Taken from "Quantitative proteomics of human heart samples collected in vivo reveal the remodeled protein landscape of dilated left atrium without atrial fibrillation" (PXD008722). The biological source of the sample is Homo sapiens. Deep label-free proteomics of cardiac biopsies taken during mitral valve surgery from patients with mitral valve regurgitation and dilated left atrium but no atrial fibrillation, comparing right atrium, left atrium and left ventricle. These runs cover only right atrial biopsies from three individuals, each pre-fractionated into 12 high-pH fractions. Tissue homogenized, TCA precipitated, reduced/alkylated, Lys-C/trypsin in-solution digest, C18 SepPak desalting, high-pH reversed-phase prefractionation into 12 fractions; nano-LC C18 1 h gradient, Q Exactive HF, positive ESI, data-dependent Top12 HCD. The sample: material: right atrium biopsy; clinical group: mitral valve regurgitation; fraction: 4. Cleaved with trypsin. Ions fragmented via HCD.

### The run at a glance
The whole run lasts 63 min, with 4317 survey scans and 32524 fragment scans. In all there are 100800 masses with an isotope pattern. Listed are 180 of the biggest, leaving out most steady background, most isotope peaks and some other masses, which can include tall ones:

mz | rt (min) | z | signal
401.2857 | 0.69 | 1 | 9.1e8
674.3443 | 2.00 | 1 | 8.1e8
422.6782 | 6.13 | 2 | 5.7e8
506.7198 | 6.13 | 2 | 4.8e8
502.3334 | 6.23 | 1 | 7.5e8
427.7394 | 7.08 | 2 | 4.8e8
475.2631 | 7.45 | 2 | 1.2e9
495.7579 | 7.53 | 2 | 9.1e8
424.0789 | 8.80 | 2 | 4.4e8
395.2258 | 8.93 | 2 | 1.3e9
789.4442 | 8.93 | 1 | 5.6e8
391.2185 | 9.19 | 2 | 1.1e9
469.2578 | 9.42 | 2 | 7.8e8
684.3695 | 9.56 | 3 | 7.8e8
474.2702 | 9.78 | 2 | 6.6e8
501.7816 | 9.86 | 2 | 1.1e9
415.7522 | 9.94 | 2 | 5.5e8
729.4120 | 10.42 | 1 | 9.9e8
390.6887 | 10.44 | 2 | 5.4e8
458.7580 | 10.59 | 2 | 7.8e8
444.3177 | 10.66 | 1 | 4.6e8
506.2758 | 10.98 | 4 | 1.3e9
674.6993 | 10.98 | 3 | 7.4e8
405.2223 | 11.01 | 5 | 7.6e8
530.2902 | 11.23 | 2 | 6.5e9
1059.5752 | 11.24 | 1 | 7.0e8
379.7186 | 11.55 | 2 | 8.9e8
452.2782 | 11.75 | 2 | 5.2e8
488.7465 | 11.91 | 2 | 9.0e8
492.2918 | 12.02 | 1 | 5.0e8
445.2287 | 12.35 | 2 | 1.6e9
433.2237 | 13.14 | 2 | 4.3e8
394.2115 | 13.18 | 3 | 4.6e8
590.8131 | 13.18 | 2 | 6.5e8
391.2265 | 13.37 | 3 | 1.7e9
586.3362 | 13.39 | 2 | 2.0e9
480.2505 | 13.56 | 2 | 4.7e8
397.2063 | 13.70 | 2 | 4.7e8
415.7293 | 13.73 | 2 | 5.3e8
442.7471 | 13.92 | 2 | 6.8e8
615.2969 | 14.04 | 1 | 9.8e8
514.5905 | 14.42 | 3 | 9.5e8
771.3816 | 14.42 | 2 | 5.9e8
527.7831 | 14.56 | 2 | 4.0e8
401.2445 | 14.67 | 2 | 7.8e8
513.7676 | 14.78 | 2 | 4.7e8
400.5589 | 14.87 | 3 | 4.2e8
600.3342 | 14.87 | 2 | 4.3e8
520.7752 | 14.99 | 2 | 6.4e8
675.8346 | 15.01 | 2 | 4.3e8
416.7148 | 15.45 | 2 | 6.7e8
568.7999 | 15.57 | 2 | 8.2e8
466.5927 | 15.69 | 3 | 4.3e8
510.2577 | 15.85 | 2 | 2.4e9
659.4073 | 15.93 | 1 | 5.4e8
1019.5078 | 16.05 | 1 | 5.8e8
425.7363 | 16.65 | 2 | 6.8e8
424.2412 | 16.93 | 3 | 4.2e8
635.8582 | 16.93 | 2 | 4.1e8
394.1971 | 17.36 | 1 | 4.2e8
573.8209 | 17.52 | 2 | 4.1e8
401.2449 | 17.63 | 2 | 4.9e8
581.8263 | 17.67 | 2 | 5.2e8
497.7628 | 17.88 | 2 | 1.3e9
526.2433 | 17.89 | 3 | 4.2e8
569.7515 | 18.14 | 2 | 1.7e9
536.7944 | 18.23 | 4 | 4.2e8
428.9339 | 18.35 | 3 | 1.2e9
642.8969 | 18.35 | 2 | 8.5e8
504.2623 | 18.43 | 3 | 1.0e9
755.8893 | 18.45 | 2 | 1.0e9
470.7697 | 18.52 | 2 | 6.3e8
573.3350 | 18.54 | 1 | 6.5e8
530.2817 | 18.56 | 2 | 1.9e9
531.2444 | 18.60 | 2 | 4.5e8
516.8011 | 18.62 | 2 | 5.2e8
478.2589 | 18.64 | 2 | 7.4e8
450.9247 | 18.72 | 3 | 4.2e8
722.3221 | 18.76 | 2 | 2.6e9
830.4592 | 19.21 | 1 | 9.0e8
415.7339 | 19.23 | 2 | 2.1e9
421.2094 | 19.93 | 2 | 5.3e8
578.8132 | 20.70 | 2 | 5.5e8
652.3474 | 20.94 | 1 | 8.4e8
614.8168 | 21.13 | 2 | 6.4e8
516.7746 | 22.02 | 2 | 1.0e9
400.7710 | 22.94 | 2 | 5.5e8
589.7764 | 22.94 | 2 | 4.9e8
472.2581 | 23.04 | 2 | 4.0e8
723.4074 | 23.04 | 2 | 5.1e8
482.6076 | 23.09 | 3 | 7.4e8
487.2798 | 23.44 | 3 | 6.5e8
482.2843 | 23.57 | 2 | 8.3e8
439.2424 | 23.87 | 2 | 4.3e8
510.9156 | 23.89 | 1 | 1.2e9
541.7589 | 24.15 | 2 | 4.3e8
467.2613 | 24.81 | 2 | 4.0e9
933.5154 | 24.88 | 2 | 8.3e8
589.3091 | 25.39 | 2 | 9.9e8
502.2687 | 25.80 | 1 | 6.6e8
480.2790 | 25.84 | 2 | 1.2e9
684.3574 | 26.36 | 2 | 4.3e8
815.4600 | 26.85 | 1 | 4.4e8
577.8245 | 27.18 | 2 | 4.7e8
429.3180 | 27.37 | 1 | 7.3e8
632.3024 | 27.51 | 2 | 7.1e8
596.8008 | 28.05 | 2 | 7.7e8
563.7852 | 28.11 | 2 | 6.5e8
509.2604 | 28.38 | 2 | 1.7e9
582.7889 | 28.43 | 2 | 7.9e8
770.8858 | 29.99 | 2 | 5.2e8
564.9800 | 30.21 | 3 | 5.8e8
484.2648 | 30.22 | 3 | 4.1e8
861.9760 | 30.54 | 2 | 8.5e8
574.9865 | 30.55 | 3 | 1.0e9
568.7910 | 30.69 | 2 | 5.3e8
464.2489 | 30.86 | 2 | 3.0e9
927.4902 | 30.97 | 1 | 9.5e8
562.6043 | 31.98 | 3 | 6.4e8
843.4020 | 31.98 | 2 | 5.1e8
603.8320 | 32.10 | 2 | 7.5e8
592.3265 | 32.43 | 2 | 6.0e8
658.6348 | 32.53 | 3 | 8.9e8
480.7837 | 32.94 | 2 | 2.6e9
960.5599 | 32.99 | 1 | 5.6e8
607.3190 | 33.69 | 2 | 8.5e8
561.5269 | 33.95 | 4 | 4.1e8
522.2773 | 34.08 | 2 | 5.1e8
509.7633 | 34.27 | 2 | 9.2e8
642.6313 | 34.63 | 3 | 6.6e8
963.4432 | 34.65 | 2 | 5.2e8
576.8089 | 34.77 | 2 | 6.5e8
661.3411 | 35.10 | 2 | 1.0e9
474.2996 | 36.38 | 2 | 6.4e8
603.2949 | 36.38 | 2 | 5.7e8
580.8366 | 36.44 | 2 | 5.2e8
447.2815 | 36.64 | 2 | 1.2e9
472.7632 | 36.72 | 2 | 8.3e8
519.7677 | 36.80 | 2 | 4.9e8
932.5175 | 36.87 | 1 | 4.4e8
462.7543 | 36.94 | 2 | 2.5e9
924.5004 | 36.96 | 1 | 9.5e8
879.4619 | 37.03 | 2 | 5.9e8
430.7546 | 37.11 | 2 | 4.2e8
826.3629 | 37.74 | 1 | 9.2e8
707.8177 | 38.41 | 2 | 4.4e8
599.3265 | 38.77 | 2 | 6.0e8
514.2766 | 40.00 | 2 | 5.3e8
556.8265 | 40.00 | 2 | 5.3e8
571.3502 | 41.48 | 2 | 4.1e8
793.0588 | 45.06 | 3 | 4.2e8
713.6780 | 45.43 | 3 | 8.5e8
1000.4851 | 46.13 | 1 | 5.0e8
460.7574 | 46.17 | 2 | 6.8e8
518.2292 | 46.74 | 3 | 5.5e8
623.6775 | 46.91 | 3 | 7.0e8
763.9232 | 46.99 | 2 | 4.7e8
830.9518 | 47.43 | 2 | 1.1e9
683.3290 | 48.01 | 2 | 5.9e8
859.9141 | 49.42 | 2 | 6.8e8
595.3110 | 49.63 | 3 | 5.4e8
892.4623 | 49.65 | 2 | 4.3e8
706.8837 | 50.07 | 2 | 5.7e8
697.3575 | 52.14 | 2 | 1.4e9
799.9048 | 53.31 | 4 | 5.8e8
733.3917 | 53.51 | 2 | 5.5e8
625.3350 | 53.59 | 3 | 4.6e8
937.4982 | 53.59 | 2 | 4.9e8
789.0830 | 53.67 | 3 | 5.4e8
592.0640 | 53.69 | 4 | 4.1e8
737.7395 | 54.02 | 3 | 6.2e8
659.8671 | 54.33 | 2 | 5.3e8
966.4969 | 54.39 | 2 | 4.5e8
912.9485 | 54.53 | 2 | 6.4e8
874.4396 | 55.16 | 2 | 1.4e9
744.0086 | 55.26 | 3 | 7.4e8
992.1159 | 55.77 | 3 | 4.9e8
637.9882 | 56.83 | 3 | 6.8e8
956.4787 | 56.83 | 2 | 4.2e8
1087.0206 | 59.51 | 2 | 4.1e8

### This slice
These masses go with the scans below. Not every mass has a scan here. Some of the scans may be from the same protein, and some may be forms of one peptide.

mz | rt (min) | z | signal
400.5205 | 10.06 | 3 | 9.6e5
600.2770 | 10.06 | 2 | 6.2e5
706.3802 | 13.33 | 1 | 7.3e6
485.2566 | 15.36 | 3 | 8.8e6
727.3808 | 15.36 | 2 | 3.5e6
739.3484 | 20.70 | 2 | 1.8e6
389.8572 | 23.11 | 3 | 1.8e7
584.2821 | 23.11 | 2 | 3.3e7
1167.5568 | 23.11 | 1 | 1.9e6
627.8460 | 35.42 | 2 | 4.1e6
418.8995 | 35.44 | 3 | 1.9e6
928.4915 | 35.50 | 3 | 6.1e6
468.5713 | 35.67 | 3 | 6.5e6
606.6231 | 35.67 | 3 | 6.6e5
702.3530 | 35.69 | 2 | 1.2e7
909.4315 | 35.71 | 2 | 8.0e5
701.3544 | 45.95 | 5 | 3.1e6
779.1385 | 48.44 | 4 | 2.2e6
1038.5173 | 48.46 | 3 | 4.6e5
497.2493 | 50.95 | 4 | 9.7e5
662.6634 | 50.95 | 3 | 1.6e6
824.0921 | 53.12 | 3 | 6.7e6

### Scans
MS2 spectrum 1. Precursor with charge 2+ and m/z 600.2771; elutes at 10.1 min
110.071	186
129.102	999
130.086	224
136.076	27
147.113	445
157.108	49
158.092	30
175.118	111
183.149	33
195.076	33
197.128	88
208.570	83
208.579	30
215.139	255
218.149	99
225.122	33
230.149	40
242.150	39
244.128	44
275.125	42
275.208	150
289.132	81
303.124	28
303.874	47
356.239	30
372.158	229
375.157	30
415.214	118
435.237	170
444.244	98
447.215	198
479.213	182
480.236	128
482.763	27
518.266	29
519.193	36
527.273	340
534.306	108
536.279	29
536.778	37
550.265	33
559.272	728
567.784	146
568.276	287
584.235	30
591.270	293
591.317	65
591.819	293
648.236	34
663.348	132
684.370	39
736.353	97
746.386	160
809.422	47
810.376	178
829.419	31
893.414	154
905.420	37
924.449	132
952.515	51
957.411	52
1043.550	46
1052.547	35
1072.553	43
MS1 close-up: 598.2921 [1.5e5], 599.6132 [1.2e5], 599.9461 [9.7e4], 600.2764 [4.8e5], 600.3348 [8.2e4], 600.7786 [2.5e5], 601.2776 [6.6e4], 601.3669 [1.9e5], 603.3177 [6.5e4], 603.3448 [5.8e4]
Candidate: ELM[Oxidation]M[Oxidation]EVC[Carbamidomethyl]KK, 0.99
From: Myomesin-1 (MYOM1, P52179)
Fragment ions:
| m/z | ion |
|---|---|
| 129.10 | y1-H2O |
| 130.09 | y1-NH3 |
| 147.11 | y1 |
| 215.14 | a2 |
| 225.12 | b2-H2O |
| 275.21 | y2 |
| 372.16 | b3-H2O |
| 435.24 | y3 |
| 447.22 | y7-CH4SO^2+ |
| 479.21 | y7^2+ |
| 519.19 | b4-H2O |
| 534.31 | y4 |
| 568.28 | precursor-CH4SO^2+ |
| 591.27 | precursor-H2O^2+ |
| 648.24 | b5-H2O |
| 663.35 | y5 |
| 746.39 | y6-CH4SO |
| 810.38 | y6 |
| 893.41 | y7-CH4SO |
| 957.41 | y7 |

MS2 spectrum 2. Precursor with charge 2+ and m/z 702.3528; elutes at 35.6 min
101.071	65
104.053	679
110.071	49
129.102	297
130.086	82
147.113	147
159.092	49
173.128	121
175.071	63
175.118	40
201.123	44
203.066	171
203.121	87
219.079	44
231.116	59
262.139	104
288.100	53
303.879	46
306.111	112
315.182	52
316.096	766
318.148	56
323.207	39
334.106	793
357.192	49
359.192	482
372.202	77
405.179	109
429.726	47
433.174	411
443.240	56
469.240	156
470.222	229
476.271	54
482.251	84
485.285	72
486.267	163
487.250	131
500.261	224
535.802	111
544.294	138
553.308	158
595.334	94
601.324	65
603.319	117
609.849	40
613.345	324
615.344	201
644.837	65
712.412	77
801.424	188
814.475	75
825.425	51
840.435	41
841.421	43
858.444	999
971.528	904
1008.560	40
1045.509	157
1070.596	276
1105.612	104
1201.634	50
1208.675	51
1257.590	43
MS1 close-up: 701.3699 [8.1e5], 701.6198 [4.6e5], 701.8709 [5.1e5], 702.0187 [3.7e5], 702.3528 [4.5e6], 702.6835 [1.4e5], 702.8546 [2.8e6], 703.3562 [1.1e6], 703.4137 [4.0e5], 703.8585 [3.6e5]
Candidate: DSMVLGWKQPDK, 0.99
From: Myomesin-1 (MYOM1, P52179)
Fragment ions:
| m/z | ion |
|---|---|
| 101.07 | immonium Q |
| 104.05 | immonium M |
| 129.10 | y1-H2O |
| 130.09 | y1-NH3 |
| 147.11 | y1 |
| 159.09 | immonium W |
| 175.07 | a2 |
| 203.07 | b2 |
| 203.12 | internal MV-CO |
| 219.08 | internal SM |
| 231.12 | internal MV |
| 262.14 | y2 |
| 306.11 | a3 |
| 315.18 | internal WK |
| 316.10 | b3-H2O |
| 318.15 | internal SMV |
| 334.11 | b3 |
| 357.19 | internal LGW |
| 359.19 | y3 |
| 372.20 | internal GWK |
| 405.18 | a4 |
| 429.73 | y7^2+ |
| 433.17 | b4 |
| 443.24 | internal WKQ |
| 469.24 | y4-H2O |
| 470.22 | y4-NH3 |
| 485.29 | internal LGWK |
| 486.27 | y8^2+ |
| 487.25 | y4 |
| 500.26 | internal GWKQ |
| 535.80 | y9^2+ |
| 601.32 | y10^2+ |
| 615.34 | y5 |
| 644.84 | y11^2+ |
| 801.42 | y6 |
| 840.44 | y7-H2O |
| 841.42 | y7-NH3 |
| 858.44 | y7 |
| 971.53 | y8 |
| 1045.51 | b9 |
| 1070.60 | y9 |
| 1201.63 | y10 |
| 1257.59 | b11 |

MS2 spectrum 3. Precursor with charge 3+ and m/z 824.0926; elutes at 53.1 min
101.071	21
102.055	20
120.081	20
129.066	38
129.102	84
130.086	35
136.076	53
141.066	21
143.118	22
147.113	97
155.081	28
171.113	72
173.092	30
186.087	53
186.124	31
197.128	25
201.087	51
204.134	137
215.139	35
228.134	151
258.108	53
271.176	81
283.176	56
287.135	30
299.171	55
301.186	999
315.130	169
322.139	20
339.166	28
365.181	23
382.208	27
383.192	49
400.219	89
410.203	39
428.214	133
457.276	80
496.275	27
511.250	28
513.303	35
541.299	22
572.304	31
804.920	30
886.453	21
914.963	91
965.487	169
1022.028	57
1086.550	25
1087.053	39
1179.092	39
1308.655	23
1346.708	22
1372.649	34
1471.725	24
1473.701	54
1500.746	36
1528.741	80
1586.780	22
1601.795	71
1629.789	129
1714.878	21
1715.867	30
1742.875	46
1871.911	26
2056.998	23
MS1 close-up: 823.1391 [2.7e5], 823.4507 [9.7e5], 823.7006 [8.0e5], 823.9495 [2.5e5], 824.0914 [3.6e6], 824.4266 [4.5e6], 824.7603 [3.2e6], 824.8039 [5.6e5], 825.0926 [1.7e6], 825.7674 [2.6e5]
Candidate: IGGAEITGYYVNYREVIDGVPGK, 0.99
From: Myomesin-1 (MYOM1, P52179)
Fragment ions:
| m/z | ion |
|---|---|
| 101.07 | internal GA-CO |
| 102.06 | immonium E |
| 129.07 | internal GA |
| 129.10 | y1-H2O |
| 130.09 | y1-NH3 |
| 136.08 | immonium Y |
| 143.12 | a2 |
| 147.11 | y1 |
| 155.08 | internal PG |
| 171.11 | b2 |
| 173.09 | internal AE-CO |
| 186.09 | internal GGA |
| 186.12 | y2-H2O |
| 197.13 | internal VP |
| 201.09 | internal AE |
| 204.13 | y2 |
| 215.14 | internal IT |
| 228.13 | b3 |
| 258.11 | internal GAE |
| 271.18 | a4 |
| 283.18 | y3-H2O |
| 299.17 | b4 |
| 301.19 | y3 |
| 315.13 | internal GGAE |
| 322.14 | internal TGY |
| 400.22 | a5 |
| 410.20 | b5-H2O |
| 428.21 | b5 |
| 457.28 | y5 |
| 513.30 | a6 |
| 541.30 | b6 |
| 572.30 | y6 |
| 804.92 | y14^2+ |
| 886.45 | y15^2+ |
| 914.96 | y16^2+ |
| 965.49 | y17^2+ |
| 1022.03 | y18^2+ |
| 1086.55 | y19^2+ |
| 1087.05 | y19^2+ 13C |
| 1179.09 | y22^2+ |
| 1346.71 | y12 |

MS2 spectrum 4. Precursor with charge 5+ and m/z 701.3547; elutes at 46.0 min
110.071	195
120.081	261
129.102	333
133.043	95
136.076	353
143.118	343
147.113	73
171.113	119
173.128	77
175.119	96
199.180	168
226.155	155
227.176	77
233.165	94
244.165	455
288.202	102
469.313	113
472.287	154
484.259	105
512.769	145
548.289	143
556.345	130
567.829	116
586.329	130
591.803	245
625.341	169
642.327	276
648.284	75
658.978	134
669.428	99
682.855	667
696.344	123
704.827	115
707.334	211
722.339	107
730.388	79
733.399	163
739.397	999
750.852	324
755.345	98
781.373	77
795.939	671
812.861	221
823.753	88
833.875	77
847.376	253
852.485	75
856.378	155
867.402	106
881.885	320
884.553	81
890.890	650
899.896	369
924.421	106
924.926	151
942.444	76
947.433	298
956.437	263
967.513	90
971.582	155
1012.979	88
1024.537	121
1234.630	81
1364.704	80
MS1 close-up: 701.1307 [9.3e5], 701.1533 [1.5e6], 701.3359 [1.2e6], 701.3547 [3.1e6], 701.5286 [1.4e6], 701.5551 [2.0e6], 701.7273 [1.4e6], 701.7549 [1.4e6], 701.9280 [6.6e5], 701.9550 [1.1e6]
Candidate: KAASAYDYGSSHGLTDSSLLLDDYSSKLSPKPK as its M+1 isotope, 0.99
From: Myomesin-1 (MYOM1, P52179)
Fragment ions:
| m/z | ion |
|---|---|
| 110.07 | immonium H |
| 129.10 | y1-H2O |
| 136.08 | immonium Y |
| 143.12 | internal GL-CO |
| 147.11 | y1 |
| 171.11 | internal GL |
| 199.18 | internal LL-CO |
| 226.16 | y2-H2O |
| 227.18 | internal LL |
| 244.17 | y2 |
| 469.31 | y4 |
| 556.35 | y5 |
| 567.83 | y10^2+ |
| 625.34 | y11^2+ |
| 648.28 | b13^2+ |
| 669.43 | y6 |
| 682.86 | y12^2+ |
| 704.83 | b14^2+ |
| 707.33 | b7 |
| 730.39 | y13-H2O^2+ |
| 739.40 | y13^2+ |
| 755.35 | b15^2+ |
| 795.94 | y14^2+ |
| 812.86 | b16^2+ |
| 847.38 | b17-H2O^2+ |
| 852.49 | y15^2+ |
| 856.38 | b17^2+ |
| 884.55 | y8 |
| 890.89 | b18-H2O^2+ |
| 899.90 | b18^2+ |
| 947.43 | b19-H2O^2+ |
| 956.44 | b19^2+ |
| 971.58 | y9 |
| 1012.98 | b20^2+ |
| 1364.70 | y12 |

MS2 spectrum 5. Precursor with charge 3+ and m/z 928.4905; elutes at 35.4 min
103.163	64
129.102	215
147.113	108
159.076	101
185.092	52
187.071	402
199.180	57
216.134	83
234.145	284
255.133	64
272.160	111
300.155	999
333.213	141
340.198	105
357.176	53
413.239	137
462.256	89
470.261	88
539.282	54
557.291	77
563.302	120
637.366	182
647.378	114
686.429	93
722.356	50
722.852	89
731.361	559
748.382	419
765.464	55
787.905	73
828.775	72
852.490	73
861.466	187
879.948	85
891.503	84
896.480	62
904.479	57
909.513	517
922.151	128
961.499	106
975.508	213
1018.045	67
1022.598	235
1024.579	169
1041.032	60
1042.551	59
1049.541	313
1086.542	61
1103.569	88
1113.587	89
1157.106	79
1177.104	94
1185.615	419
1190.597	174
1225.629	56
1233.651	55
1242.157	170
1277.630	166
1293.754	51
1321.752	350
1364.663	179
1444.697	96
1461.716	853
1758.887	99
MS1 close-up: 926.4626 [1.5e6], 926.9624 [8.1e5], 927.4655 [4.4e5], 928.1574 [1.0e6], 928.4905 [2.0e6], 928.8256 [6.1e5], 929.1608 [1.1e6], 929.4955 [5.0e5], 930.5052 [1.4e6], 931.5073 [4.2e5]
Candidate: DALLGSKPNKPSLPSSSQNLGQTEVSK as its M+1 isotope, 0.99
From: Myomesin-1 (MYOM1, P52179)
Fragment ions:
| m/z | ion |
|---|---|
| 129.10 | y1-H2O |
| 147.11 | y1 |
| 159.08 | a2 |
| 185.09 | internal PS |
| 187.07 | b2 |
| 216.13 | y2-H2O |
| 234.15 | y2 |
| 272.16 | a3 |
| 300.16 | b3 |
| 333.21 | y3 |
| 340.20 | internal KPN |
| 413.24 | b4 |
| 462.26 | y4 |
| 470.26 | b5 |
| 539.28 | b6-H2O |
| 557.29 | b6 |
| 563.30 | y5 |
| 637.37 | internal PNKPSL |
| 722.36 | y14-H2O^2+ |
| 722.85 | y14-NH3^2+ |
| 731.36 | y14^2+ |
| 748.38 | y7 |
| 787.91 | y15^2+ |
| 861.47 | y8 |
| 879.95 | y17^2+ |
| 896.48 | b9 |
| 904.48 | b18^2+ |
| 922.15 | precursor-H2O^3+ |
| 961.50 | b19^2+ |
| 975.51 | y9 |
| 1018.05 | b20^2+ |
| 1024.58 | b10 |
| 1041.03 | y20-NH3^2+ |
| 1049.54 | y20^2+ |
| 1086.54 | y10-NH3 |
| 1103.57 | y10 |
| 1113.59 | y21^2+ |
| 1157.11 | y22^2+ |
| 1177.10 | y23-NH3^2+ |
| 1185.62 | y23^2+ |
| 1190.60 | y11 |
| 1225.63 | b24^2+ |
| 1233.65 | y24-NH3^2+ |
| 1242.16 | y24^2+ |
| 1277.63 | y12 |
| 1293.75 | a13 |
| 1321.75 | b13 |
| 1364.66 | y13 |
| 1444.70 | y14-NH3 |
| 1461.72 | y14 |
| 1758.89 | y17 |

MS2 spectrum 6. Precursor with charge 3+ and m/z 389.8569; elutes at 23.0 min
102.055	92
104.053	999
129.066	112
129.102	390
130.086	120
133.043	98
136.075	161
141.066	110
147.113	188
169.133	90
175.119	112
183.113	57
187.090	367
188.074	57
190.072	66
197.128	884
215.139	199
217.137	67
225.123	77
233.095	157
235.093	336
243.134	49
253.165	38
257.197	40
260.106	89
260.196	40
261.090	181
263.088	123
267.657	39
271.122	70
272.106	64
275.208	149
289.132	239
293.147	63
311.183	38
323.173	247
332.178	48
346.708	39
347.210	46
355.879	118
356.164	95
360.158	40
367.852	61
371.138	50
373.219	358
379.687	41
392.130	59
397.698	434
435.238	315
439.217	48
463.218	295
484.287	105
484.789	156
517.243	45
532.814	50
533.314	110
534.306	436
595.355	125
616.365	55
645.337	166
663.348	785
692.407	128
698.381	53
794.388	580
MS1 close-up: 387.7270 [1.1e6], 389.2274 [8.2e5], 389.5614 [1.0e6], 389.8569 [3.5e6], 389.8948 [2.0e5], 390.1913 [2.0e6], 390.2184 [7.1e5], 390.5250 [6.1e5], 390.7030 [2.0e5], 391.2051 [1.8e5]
Compared with scan 1, this peptide measures about 31.99 Da lighter. Shared peaks include scan 1's y1, y2, y3, y4 and y5. Shifted by that mass, divided by the ion's charge: that scan's y7^2+ to 463.22.
Candidate: ELMMEVC[Carbamidomethyl]KK, 0.99
From: Myomesin-1 (MYOM1, P52179)
Fragment ions:
| m/z | ion |
|---|---|
| 102.06 | a1 |
| 104.05 | immonium M |
| 129.10 | y1-H2O |
| 130.09 | y1-NH3 |
| 133.04 | immonium C(cam) |
| 147.11 | y1 |
| 215.14 | a2 |
| 225.12 | b2-H2O |
| 233.10 | internal ME-CO |
| 235.09 | internal MM-CO |
| 243.13 | b2 |
| 257.20 | y2-H2O |
| 260.11 | internal VC[Carbamidomethyl] |
| 261.09 | internal ME |
| 263.09 | internal MM |
| 267.66 | y4^2+ |
| 275.21 | y2 |
| 289.13 | internal C[Carbamidomethyl]K |
| 323.17 | y5-H2O^2+ |
| 332.18 | y5^2+ |
| 356.16 | b3-H2O |
| 360.16 | internal MEV |
| 392.13 | internal MME |
| 397.70 | y6^2+ |
| 435.24 | y3 |
| 463.22 | y7^2+ |
| 517.24 | internal EVC[Carbamidomethyl]K |
| 534.31 | y4 |
| 645.34 | y5-H2O |
| 663.35 | y5 |
| 794.39 | y6 |

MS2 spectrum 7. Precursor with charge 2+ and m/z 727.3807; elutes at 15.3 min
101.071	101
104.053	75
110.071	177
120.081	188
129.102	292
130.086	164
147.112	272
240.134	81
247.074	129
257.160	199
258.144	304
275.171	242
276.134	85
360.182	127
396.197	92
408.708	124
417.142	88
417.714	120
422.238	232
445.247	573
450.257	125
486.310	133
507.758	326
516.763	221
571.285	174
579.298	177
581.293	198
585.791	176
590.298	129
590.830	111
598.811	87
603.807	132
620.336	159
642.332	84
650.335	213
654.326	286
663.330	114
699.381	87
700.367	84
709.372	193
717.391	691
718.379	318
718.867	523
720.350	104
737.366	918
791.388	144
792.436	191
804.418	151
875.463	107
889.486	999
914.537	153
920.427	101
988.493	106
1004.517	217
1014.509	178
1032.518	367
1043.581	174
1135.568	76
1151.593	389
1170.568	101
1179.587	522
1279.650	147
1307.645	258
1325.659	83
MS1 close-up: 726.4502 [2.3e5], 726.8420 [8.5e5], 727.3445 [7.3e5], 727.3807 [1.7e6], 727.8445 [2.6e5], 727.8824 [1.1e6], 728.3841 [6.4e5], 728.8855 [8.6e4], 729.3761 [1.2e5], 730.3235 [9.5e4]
Candidate: GRVHEASPPTFQK, 0.99
From: Myomesin-1 (MYOM1, P52179)
Fragment ions:
| m/z | ion |
|---|---|
| 101.07 | immonium Q |
| 110.07 | immonium H |
| 120.08 | immonium F |
| 129.10 | y1-H2O |
| 130.09 | y1-NH3 |
| 147.11 | y1 |
| 257.16 | y2-H2O |
| 258.14 | y2-NH3 |
| 275.17 | y2 |
| 276.13 | internal FQ |
| 360.18 | b7-H2O^2+ |
| 408.71 | b8-H2O^2+ |
| 417.71 | b8^2+ |
| 422.24 | y3 |
| 450.26 | b4 |
| 507.76 | b10-H2O^2+ |
| 516.76 | b10^2+ |
| 571.29 | y10^2+ |
| 579.30 | b5 |
| 581.29 | b11-H2O^2+ |
| 590.30 | b11^2+ |
| 620.34 | y5 |
| 650.34 | b6 |
| 654.33 | b12^2+ |
| 699.38 | y6-H2O |
| 700.37 | y6-NH3 |
| 709.37 | a7 |
| 717.39 | y6 |
| 718.38 | precursor-H2O^2+ |
| 718.87 | precursor-NH3^2+ |
| 737.37 | b7 |
| 804.42 | y7 |
| 875.46 | y8 |
| 1014.51 | b10-H2O |
| 1032.52 | b10 |
| 1151.59 | a11 |
| 1179.59 | b11 |
| 1279.65 | a12 |
| 1307.65 | b12 |

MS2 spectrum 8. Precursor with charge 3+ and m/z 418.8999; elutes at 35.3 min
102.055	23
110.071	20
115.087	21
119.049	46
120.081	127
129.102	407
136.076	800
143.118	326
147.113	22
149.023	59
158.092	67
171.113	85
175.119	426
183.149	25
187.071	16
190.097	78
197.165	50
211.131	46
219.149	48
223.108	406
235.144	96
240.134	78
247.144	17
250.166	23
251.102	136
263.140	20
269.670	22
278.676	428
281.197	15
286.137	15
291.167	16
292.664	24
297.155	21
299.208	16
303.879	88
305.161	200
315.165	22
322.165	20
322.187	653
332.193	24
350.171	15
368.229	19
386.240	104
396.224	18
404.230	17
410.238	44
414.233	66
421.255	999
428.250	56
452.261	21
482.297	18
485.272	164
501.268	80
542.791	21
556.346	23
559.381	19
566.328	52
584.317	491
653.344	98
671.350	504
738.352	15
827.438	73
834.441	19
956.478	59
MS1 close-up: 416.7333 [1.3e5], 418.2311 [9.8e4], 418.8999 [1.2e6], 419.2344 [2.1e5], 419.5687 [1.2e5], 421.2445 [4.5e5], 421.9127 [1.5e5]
Candidate: GLKEGVSYVFR, 0.99
From: Myomesin-1 (MYOM1, P52179)
Fragment ions:
| m/z | ion |
|---|---|
| 102.06 | immonium E |
| 120.08 | immonium F |
| 136.08 | immonium Y |
| 143.12 | a2 |
| 158.09 | y1-NH3 |
| 171.11 | b2 |
| 175.12 | y1 |
| 187.07 | internal EG |
| 211.13 | y3^2+ |
| 219.15 | internal VF-CO |
| 223.11 | internal SY-CO |
| 235.14 | internal YV-CO |
| 247.14 | internal VF |
| 251.10 | internal SY |
| 263.14 | internal YV |
| 281.20 | b3-H2O |
| 286.14 | internal EGV |
| 292.66 | y4^2+ |
| 297.16 | internal KEG-H2O |
| 299.21 | b3 |
| 305.16 | y2-NH3 |
| 315.17 | internal KEG |
| 322.19 | y2 |
| 350.17 | internal VSY |
| 404.23 | y3-NH3 |
| 410.24 | b4-H2O |
| 414.23 | internal KEGV |
| 421.26 | y3 |
| 428.25 | b4 |
| 485.27 | b5 |
| 542.79 | y9^2+ |
| 566.33 | b6-H2O |
| 584.32 | y4 |
| 653.34 | y5-H2O |
| 671.35 | y5 |
| 827.44 | y7 |
| 834.44 | b8 |
| 956.48 | y8 |

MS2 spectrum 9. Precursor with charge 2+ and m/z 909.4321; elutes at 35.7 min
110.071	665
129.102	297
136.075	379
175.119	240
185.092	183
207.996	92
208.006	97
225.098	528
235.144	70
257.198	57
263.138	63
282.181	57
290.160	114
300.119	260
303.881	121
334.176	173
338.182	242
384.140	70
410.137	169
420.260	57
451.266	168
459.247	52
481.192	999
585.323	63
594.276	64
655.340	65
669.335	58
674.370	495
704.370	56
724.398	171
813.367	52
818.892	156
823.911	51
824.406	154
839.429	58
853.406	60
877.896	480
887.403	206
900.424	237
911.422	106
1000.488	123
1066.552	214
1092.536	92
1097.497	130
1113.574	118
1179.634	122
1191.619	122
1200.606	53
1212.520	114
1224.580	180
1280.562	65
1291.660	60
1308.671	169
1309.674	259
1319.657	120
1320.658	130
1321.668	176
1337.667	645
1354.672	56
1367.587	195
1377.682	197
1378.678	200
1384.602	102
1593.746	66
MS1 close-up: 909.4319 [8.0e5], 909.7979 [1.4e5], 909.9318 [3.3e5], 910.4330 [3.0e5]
Candidate: HSLLSGEEKENLPSDY, 0.99
From: Myomesin-1 (MYOM1, P52179)
Fragment ions:
| m/z | ion |
|---|---|
| 110.07 | immonium H |
| 136.08 | immonium Y |
| 185.09 | internal PS |
| 225.10 | b2 |
| 300.12 | internal PSD |
| 338.18 | b3 |
| 384.14 | y3 |
| 451.27 | b4 |
| 481.19 | y4 |
| 594.28 | y5 |
| 669.34 | b12^2+ |
| 818.89 | b15^2+ |
| 853.41 | b8 |
| 900.42 | precursor-H2O^2+ |
| 1092.54 | b10-H2O |
| 1224.58 | b11 |
| 1280.56 | y11 |
| 1309.67 | a12 |
| 1319.66 | b12-H2O |
| 1320.66 | b12-H2O 13C |
| 1321.67 | b12-H2O 13C2 |
| 1337.67 | b12 |
| 1367.59 | y12 |

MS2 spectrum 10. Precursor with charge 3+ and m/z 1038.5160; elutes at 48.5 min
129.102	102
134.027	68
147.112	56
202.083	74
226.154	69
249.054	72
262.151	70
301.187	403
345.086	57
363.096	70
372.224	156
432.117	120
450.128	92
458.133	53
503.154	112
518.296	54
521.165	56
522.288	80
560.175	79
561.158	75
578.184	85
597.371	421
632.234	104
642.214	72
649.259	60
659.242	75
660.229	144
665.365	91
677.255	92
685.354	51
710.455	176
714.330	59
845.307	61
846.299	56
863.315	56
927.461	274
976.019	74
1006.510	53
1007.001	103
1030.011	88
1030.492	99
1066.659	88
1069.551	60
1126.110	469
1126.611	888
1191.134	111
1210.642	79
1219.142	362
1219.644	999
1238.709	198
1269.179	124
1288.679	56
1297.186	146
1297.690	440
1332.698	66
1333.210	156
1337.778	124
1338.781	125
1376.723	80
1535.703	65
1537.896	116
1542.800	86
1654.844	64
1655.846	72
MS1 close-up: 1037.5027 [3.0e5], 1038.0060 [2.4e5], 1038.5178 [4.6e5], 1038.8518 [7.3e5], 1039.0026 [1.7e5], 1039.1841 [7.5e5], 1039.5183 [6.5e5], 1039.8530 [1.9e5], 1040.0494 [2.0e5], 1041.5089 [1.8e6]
Candidate: C[Carbamidomethyl]SN[Deamidated]SAGVGEPSEATEVTVVGDKLDIPKAPGK, 0.90
From: Myomesin-1 (MYOM1, P52179)
Fragment ions:
| m/z | ion |
|---|---|
| 129.10 | y1-H2O |
| 147.11 | y1 |
| 226.15 | internal PK |
| 301.19 | y3 |
| 345.09 | b3-H2O |
| 363.10 | b3 |
| 372.22 | y4 |
| 432.12 | b4-H2O |
| 450.13 | b4 |
| 503.15 | b5-H2O |
| 521.17 | b5 |
| 560.18 | b6-H2O |
| 561.16 | b6-NH3 |
| 578.18 | b6 |
| 597.37 | y6 |
| 649.26 | a7 |
| 659.24 | b7-H2O |
| 660.23 | b7-NH3 |
| 677.26 | b7 |
| 710.46 | y7 |
| 845.31 | b9-H2O |
| 846.30 | b9-NH3 |
| 863.32 | b9 |
| 1066.66 | y10 |
| 1126.11 | y22^2+ |
| 1126.61 | y22^2+ 13C |
| 1219.14 | y24^2+ |
| 1219.64 | y24^2+ 13C |
| 1238.71 | y12 |
| 1288.68 | y26-NH3^2+ |
| 1297.19 | y26^2+ |
| 1297.69 | y26^2+ 13C |
| 1332.70 | y27^2+ |
| 1333.21 | y27^2+ 13C |
| 1337.78 | y13 |
| 1338.78 | y13 13C |
| 1537.90 | y15 |

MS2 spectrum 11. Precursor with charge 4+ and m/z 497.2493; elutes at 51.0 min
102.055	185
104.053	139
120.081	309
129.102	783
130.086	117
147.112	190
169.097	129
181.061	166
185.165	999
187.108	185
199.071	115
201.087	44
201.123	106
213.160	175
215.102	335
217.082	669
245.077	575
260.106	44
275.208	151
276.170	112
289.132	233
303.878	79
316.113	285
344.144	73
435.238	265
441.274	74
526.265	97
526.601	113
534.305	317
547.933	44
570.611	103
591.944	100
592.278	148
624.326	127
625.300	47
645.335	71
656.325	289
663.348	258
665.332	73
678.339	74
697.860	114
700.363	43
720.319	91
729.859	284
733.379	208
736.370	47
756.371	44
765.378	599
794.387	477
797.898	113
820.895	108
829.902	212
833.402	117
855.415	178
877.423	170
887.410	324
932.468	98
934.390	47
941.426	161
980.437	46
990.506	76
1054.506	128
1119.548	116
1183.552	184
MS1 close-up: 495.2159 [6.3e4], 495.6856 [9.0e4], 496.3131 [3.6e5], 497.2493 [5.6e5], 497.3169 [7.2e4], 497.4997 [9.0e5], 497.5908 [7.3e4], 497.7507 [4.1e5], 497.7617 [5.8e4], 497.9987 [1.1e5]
Against scan 1, this peptide measures about 786.43 Da heavier. Recurring here: scan 1's y1, y2, y3, y4 and y5.
Candidate: LVDEAFKELM[Oxidation]MEVC[Carbamidomethyl]KK, 0.95
From: Myomesin-1 (MYOM1, P52179)
Fragment ions:
| m/z | ion |
|---|---|
| 102.06 | immonium E |
| 104.05 | immonium M |
| 120.08 | immonium F |
| 129.10 | y1-H2O |
| 130.09 | y1-NH3 |
| 147.11 | y1 |
| 185.17 | a2 |
| 187.11 | internal VD-CO |
| 201.09 | internal EA |
| 213.16 | b2 |
| 215.10 | internal VD |
| 217.08 | internal DE-CO |
| 245.08 | internal DE |
| 260.11 | internal VC[Carbamidomethyl] |
| 275.21 | y2 |
| 276.17 | internal FK |
| 289.13 | internal C[Carbamidomethyl]K |
| 316.11 | internal DEA |
| 344.14 | internal VDE |
| 435.24 | y3 |
| 534.31 | y4 |
| 591.94 | y14^3+ |
| 592.28 | y9^2+ |
| 624.33 | y10-CH4SO^2+ |
| 645.34 | y5-H2O |
| 656.33 | y10^2+ |
| 663.35 | y5 |
| 697.86 | y11-CH4SO^2+ |
| 729.86 | y11^2+ |
| 733.38 | y12-CH4SO^2+ |
| 756.37 | y12-H2O^2+ |
| 765.38 | y12^2+ |
| 794.39 | y6 |
| 797.90 | y13-CH4SO^2+ |
| 820.90 | y13-H2O^2+ |
| 829.90 | y13^2+ |
| 855.42 | y14-CH4SO^2+ |
| 877.42 | y7-CH4SO |
| 887.41 | y14^2+ |
| 932.47 | b8 |
| 941.43 | y7 |
| 990.51 | y8-CH4SO |
| 1054.51 | y8 |
| 1119.55 | y9-CH4SO |
| 1183.55 | y9 |

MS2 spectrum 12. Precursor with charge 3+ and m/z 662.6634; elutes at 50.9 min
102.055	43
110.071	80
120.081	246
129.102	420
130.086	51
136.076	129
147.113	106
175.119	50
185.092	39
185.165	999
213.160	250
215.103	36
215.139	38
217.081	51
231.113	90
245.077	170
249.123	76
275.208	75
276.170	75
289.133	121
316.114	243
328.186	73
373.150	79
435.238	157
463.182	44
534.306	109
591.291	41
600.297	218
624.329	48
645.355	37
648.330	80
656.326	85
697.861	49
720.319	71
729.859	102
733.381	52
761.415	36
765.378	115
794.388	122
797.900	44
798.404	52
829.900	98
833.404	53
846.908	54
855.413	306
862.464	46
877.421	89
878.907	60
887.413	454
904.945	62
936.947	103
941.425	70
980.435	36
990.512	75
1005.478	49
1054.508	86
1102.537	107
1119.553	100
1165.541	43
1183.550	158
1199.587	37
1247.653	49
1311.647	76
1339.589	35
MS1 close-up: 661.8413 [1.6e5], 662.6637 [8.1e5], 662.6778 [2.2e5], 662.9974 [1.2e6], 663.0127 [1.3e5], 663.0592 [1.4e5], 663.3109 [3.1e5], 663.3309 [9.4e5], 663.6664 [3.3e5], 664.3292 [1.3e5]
Same neutral mass as scan 11, at another charge and at about the same time. Recurring here: scan 11's y7, y8, y9, y10^2+, y11^2+, y12^2+, y13^2+ and y14^2+.
Candidate: LVDEAFKELM[Oxidation]MEVC[Carbamidomethyl]KK, 0.98
From: Myomesin-1 (MYOM1, P52179)
Fragment ions:
| m/z | ion |
|---|---|
| 102.06 | immonium E |
| 120.08 | immonium F |
| 129.10 | y1-H2O |
| 130.09 | y1-NH3 |
| 147.11 | y1 |
| 185.17 | a2 |
| 213.16 | b2 |
| 215.10 | internal VD |
| 217.08 | internal DE-CO |
| 245.08 | internal DE |
| 275.21 | y2 |
| 276.17 | internal FK |
| 289.13 | internal C[Carbamidomethyl]K |
| 316.11 | internal DEA |
| 328.19 | b3 |
| 435.24 | y3 |
| 463.18 | internal DEAF |
| 534.31 | y4 |
| 624.33 | y10-CH4SO^2+ |
| 656.33 | y10^2+ |
| 697.86 | y11-CH4SO^2+ |
| 729.86 | y11^2+ |
| 733.38 | y12-CH4SO^2+ |
| 765.38 | y12^2+ |
| 794.39 | y6 |
| 797.90 | y13-CH4SO^2+ |
| 798.40 | y13-CH4SO^2+ 13C |
| 829.90 | y13^2+ |
| 855.41 | y14-CH4SO^2+ |
| 877.42 | y7-CH4SO |
| 878.91 | y14-NH3^2+ |
| 887.41 | y14^2+ |
| 904.95 | y15-CH4SO^2+ |
| 936.95 | y15^2+ |
| 941.43 | y7 |
| 990.51 | y8-CH4SO |
| 1054.51 | y8 |
| 1119.55 | y9-CH4SO |
| 1165.54 | y9-H2O |
| 1183.55 | y9 |
| 1247.65 | y10-CH4SO |
| 1311.65 | y10 |

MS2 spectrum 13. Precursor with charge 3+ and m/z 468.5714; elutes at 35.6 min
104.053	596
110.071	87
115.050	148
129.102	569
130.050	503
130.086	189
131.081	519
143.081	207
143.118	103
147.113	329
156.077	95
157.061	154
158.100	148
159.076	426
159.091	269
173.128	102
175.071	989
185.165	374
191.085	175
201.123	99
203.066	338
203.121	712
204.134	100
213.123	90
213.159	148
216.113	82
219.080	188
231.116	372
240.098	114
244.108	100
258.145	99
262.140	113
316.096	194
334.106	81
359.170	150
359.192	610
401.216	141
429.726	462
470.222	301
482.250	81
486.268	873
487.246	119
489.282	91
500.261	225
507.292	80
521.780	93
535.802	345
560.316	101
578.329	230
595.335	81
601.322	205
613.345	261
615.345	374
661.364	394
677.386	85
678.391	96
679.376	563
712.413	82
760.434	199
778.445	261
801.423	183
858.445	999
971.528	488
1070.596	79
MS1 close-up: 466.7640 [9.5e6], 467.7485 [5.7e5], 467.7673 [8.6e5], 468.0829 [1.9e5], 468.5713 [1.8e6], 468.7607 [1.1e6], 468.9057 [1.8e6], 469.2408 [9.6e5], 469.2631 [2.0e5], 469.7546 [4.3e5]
Same neutral mass as scan 2, at another charge and at about the same time. The peaks in common include scan 2's y6, y7, y7^2+, y8, y8^2+, y9, y9^2+ and y10^2+.
Candidate: DSMVLGWKQPDK, 0.99
From: Myomesin-1 (MYOM1, P52179)
Fragment ions:
| m/z | ion |
|---|---|
| 104.05 | immonium M |
| 129.10 | y1-H2O |
| 130.09 | y1-NH3 |
| 147.11 | y1 |
| 159.09 | immonium W |
| 175.07 | a2 |
| 185.17 | internal VL-CO |
| 191.09 | internal SM-CO |
| 203.07 | b2 |
| 203.12 | internal MV-CO |
| 213.16 | internal VL |
| 216.11 | internal GW-CO |
| 219.08 | internal SM |
| 231.12 | internal MV |
| 244.11 | internal GW |
| 262.14 | y2 |
| 316.10 | b3-H2O |
| 334.11 | b3 |
| 359.19 | y3 |
| 401.22 | y6^2+ |
| 429.73 | y7^2+ |
| 470.22 | y4-NH3 |
| 486.27 | y8^2+ |
| 487.25 | y4 |
| 500.26 | internal GWKQ |
| 535.80 | y9^2+ |
| 601.32 | y10^2+ |
| 615.35 | y5 |
| 801.42 | y6 |
| 858.45 | y7 |
| 971.53 | y8 |
| 1070.60 | y9 |

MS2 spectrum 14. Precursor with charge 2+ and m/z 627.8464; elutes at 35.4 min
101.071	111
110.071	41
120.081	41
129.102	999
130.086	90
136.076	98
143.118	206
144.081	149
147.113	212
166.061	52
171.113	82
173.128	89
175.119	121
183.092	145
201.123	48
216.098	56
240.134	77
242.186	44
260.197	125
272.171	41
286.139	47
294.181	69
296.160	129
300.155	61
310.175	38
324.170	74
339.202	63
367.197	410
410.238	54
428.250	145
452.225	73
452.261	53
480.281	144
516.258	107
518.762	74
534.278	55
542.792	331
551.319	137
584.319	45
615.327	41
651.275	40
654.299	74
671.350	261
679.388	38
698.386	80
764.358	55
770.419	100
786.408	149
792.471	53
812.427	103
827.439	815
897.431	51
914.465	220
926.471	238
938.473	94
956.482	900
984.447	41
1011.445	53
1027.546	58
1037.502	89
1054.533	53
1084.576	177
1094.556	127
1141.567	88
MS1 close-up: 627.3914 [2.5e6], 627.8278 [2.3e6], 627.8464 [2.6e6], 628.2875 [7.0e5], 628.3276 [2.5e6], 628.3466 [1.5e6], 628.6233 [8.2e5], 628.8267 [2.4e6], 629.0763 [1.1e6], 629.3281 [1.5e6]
Same neutral mass as scan 8, at another charge and at about the same time. The peaks in common include that scan's b2, b4, y1, y4, y5, y7, y8 and y9^2+.
Candidate: GLKEGVSYVFR, 0.99
From: Myomesin-1 (MYOM1, P52179)
Fragment ions:
| m/z | ion |
|---|---|
| 120.08 | immonium F |
| 136.08 | immonium Y |
| 143.12 | a2 |
| 171.11 | b2 |
| 175.12 | y1 |
| 286.14 | internal EGV |
| 410.24 | b4-H2O |
| 428.25 | b4 |
| 534.28 | y9-NH3^2+ |
| 542.79 | y9^2+ |
| 584.32 | y4 |
| 671.35 | y5 |
| 770.42 | y6 |
| 827.44 | y7 |
| 938.47 | y8-H2O |
| 956.48 | y8 |
| 1084.58 | y9 |

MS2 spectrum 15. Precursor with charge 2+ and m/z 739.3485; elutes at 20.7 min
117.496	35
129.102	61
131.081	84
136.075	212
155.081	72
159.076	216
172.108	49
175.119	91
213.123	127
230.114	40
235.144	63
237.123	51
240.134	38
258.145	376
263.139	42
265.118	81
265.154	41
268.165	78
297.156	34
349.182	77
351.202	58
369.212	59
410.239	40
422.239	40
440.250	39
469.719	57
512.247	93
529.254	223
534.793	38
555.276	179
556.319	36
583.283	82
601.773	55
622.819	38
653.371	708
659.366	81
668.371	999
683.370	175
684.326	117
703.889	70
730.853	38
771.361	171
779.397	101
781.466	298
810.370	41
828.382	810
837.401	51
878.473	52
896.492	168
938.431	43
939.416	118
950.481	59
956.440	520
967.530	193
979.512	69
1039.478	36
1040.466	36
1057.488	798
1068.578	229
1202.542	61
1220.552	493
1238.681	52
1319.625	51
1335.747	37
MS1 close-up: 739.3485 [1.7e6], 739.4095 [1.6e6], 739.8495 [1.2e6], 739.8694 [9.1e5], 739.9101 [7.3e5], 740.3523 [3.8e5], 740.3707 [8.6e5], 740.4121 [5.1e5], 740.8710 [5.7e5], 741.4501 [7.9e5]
Candidate: SAVYTQGSTAYSSR, 0.99
From: Myomesin-1 (MYOM1, P52179)
Fragment ions:
| m/z | ion |
|---|---|
| 131.08 | a2 |
| 136.08 | immonium Y |
| 159.08 | b2 |
| 175.12 | y1 |
| 230.11 | internal TQ |
| 235.14 | internal VY-CO |
| 237.12 | internal YT-CO |
| 240.13 | b3-H2O |
| 258.15 | b3 |
| 263.14 | internal VY |
| 265.12 | internal YT |
| 349.18 | y3 |
| 469.72 | y9-H2O^2+ |
| 512.25 | y4 |
| 529.25 | y10^2+ |
| 583.28 | y5 |
| 601.77 | y11-H2O^2+ |
| 684.33 | y6 |
| 771.36 | y7 |
| 810.37 | y8-H2O |
| 828.38 | y8 |
| 938.43 | y9-H2O |
| 939.42 | y9-NH3 |
| 956.44 | y9 |
| 1039.48 | y10-H2O |
| 1040.47 | y10-NH3 |
| 1057.49 | y10 |
| 1202.54 | y11-H2O |
| 1220.55 | y11 |
| 1319.63 | y12 |
Likely co-fragmented peptide: YAAGHTVHLPPC[Carbamidomethyl]R, 2+, precursor 739.87. Ions: y6 779.40, b8 837.40, b9 950.48, y8 979.51

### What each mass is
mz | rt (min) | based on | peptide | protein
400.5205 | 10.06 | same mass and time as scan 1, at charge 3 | ELM[Oxidation]M[Oxidation]EVC[Carbamidomethyl]KK | MYOM1
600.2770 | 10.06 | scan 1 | ELM[Oxidation]M[Oxidation]EVC[Carbamidomethyl]KK | MYOM1
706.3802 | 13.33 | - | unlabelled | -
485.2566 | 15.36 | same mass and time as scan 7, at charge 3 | GRVHEASPPTFQK | MYOM1
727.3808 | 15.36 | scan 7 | GRVHEASPPTFQK | MYOM1
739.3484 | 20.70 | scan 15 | SAVYTQGSTAYSSR | MYOM1
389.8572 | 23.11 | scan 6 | ELMMEVC[Carbamidomethyl]KK | MYOM1
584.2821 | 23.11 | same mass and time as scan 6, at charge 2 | ELMMEVC[Carbamidomethyl]KK | MYOM1
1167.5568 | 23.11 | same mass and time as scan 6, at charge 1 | ELMMEVC[Carbamidomethyl]KK | MYOM1
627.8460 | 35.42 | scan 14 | GLKEGVSYVFR | MYOM1
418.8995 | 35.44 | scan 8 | GLKEGVSYVFR | MYOM1
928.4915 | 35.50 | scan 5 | DALLGSKPNKPSLPSSSQNLGQTEVSK as its M+1 isotope | MYOM1
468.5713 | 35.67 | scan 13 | DSMVLGWKQPDK | MYOM1
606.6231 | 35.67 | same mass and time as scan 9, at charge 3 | HSLLSGEEKENLPSDY | MYOM1
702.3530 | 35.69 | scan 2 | DSMVLGWKQPDK | MYOM1
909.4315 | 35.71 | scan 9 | HSLLSGEEKENLPSDY | MYOM1
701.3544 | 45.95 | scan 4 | KAASAYDYGSSHGLTDSSLLLDDYSSKLSPKPK as its M+1 isotope | MYOM1
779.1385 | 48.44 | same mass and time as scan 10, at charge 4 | C[Carbamidomethyl]SN[Deamidated]SAGVGEPSEATEVTVVGDKLDIPKAPGK | MYOM1
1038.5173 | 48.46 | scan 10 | C[Carbamidomethyl]SN[Deamidated]SAGVGEPSEATEVTVVGDKLDIPKAPGK | MYOM1
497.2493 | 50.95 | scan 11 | LVDEAFKELM[Oxidation]MEVC[Carbamidomethyl]KK | MYOM1
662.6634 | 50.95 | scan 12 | LVDEAFKELM[Oxidation]MEVC[Carbamidomethyl]KK | MYOM1
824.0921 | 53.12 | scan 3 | IGGAEITGYYVNYREVIDGVPGK | MYOM1

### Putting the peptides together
- Scans 1, 2, 3, 4, 5, 6, 7, 8, 9, 10, 11, 12, 13, 14 and 15: 11 peptides of Myomesin-1 (MYOM1, P52179). These scans cover residues 36-49, 85-117, 121-136, 714-744, 859-898, 948-982, 1104-1114 and 1443-1458 of its 1685 residues.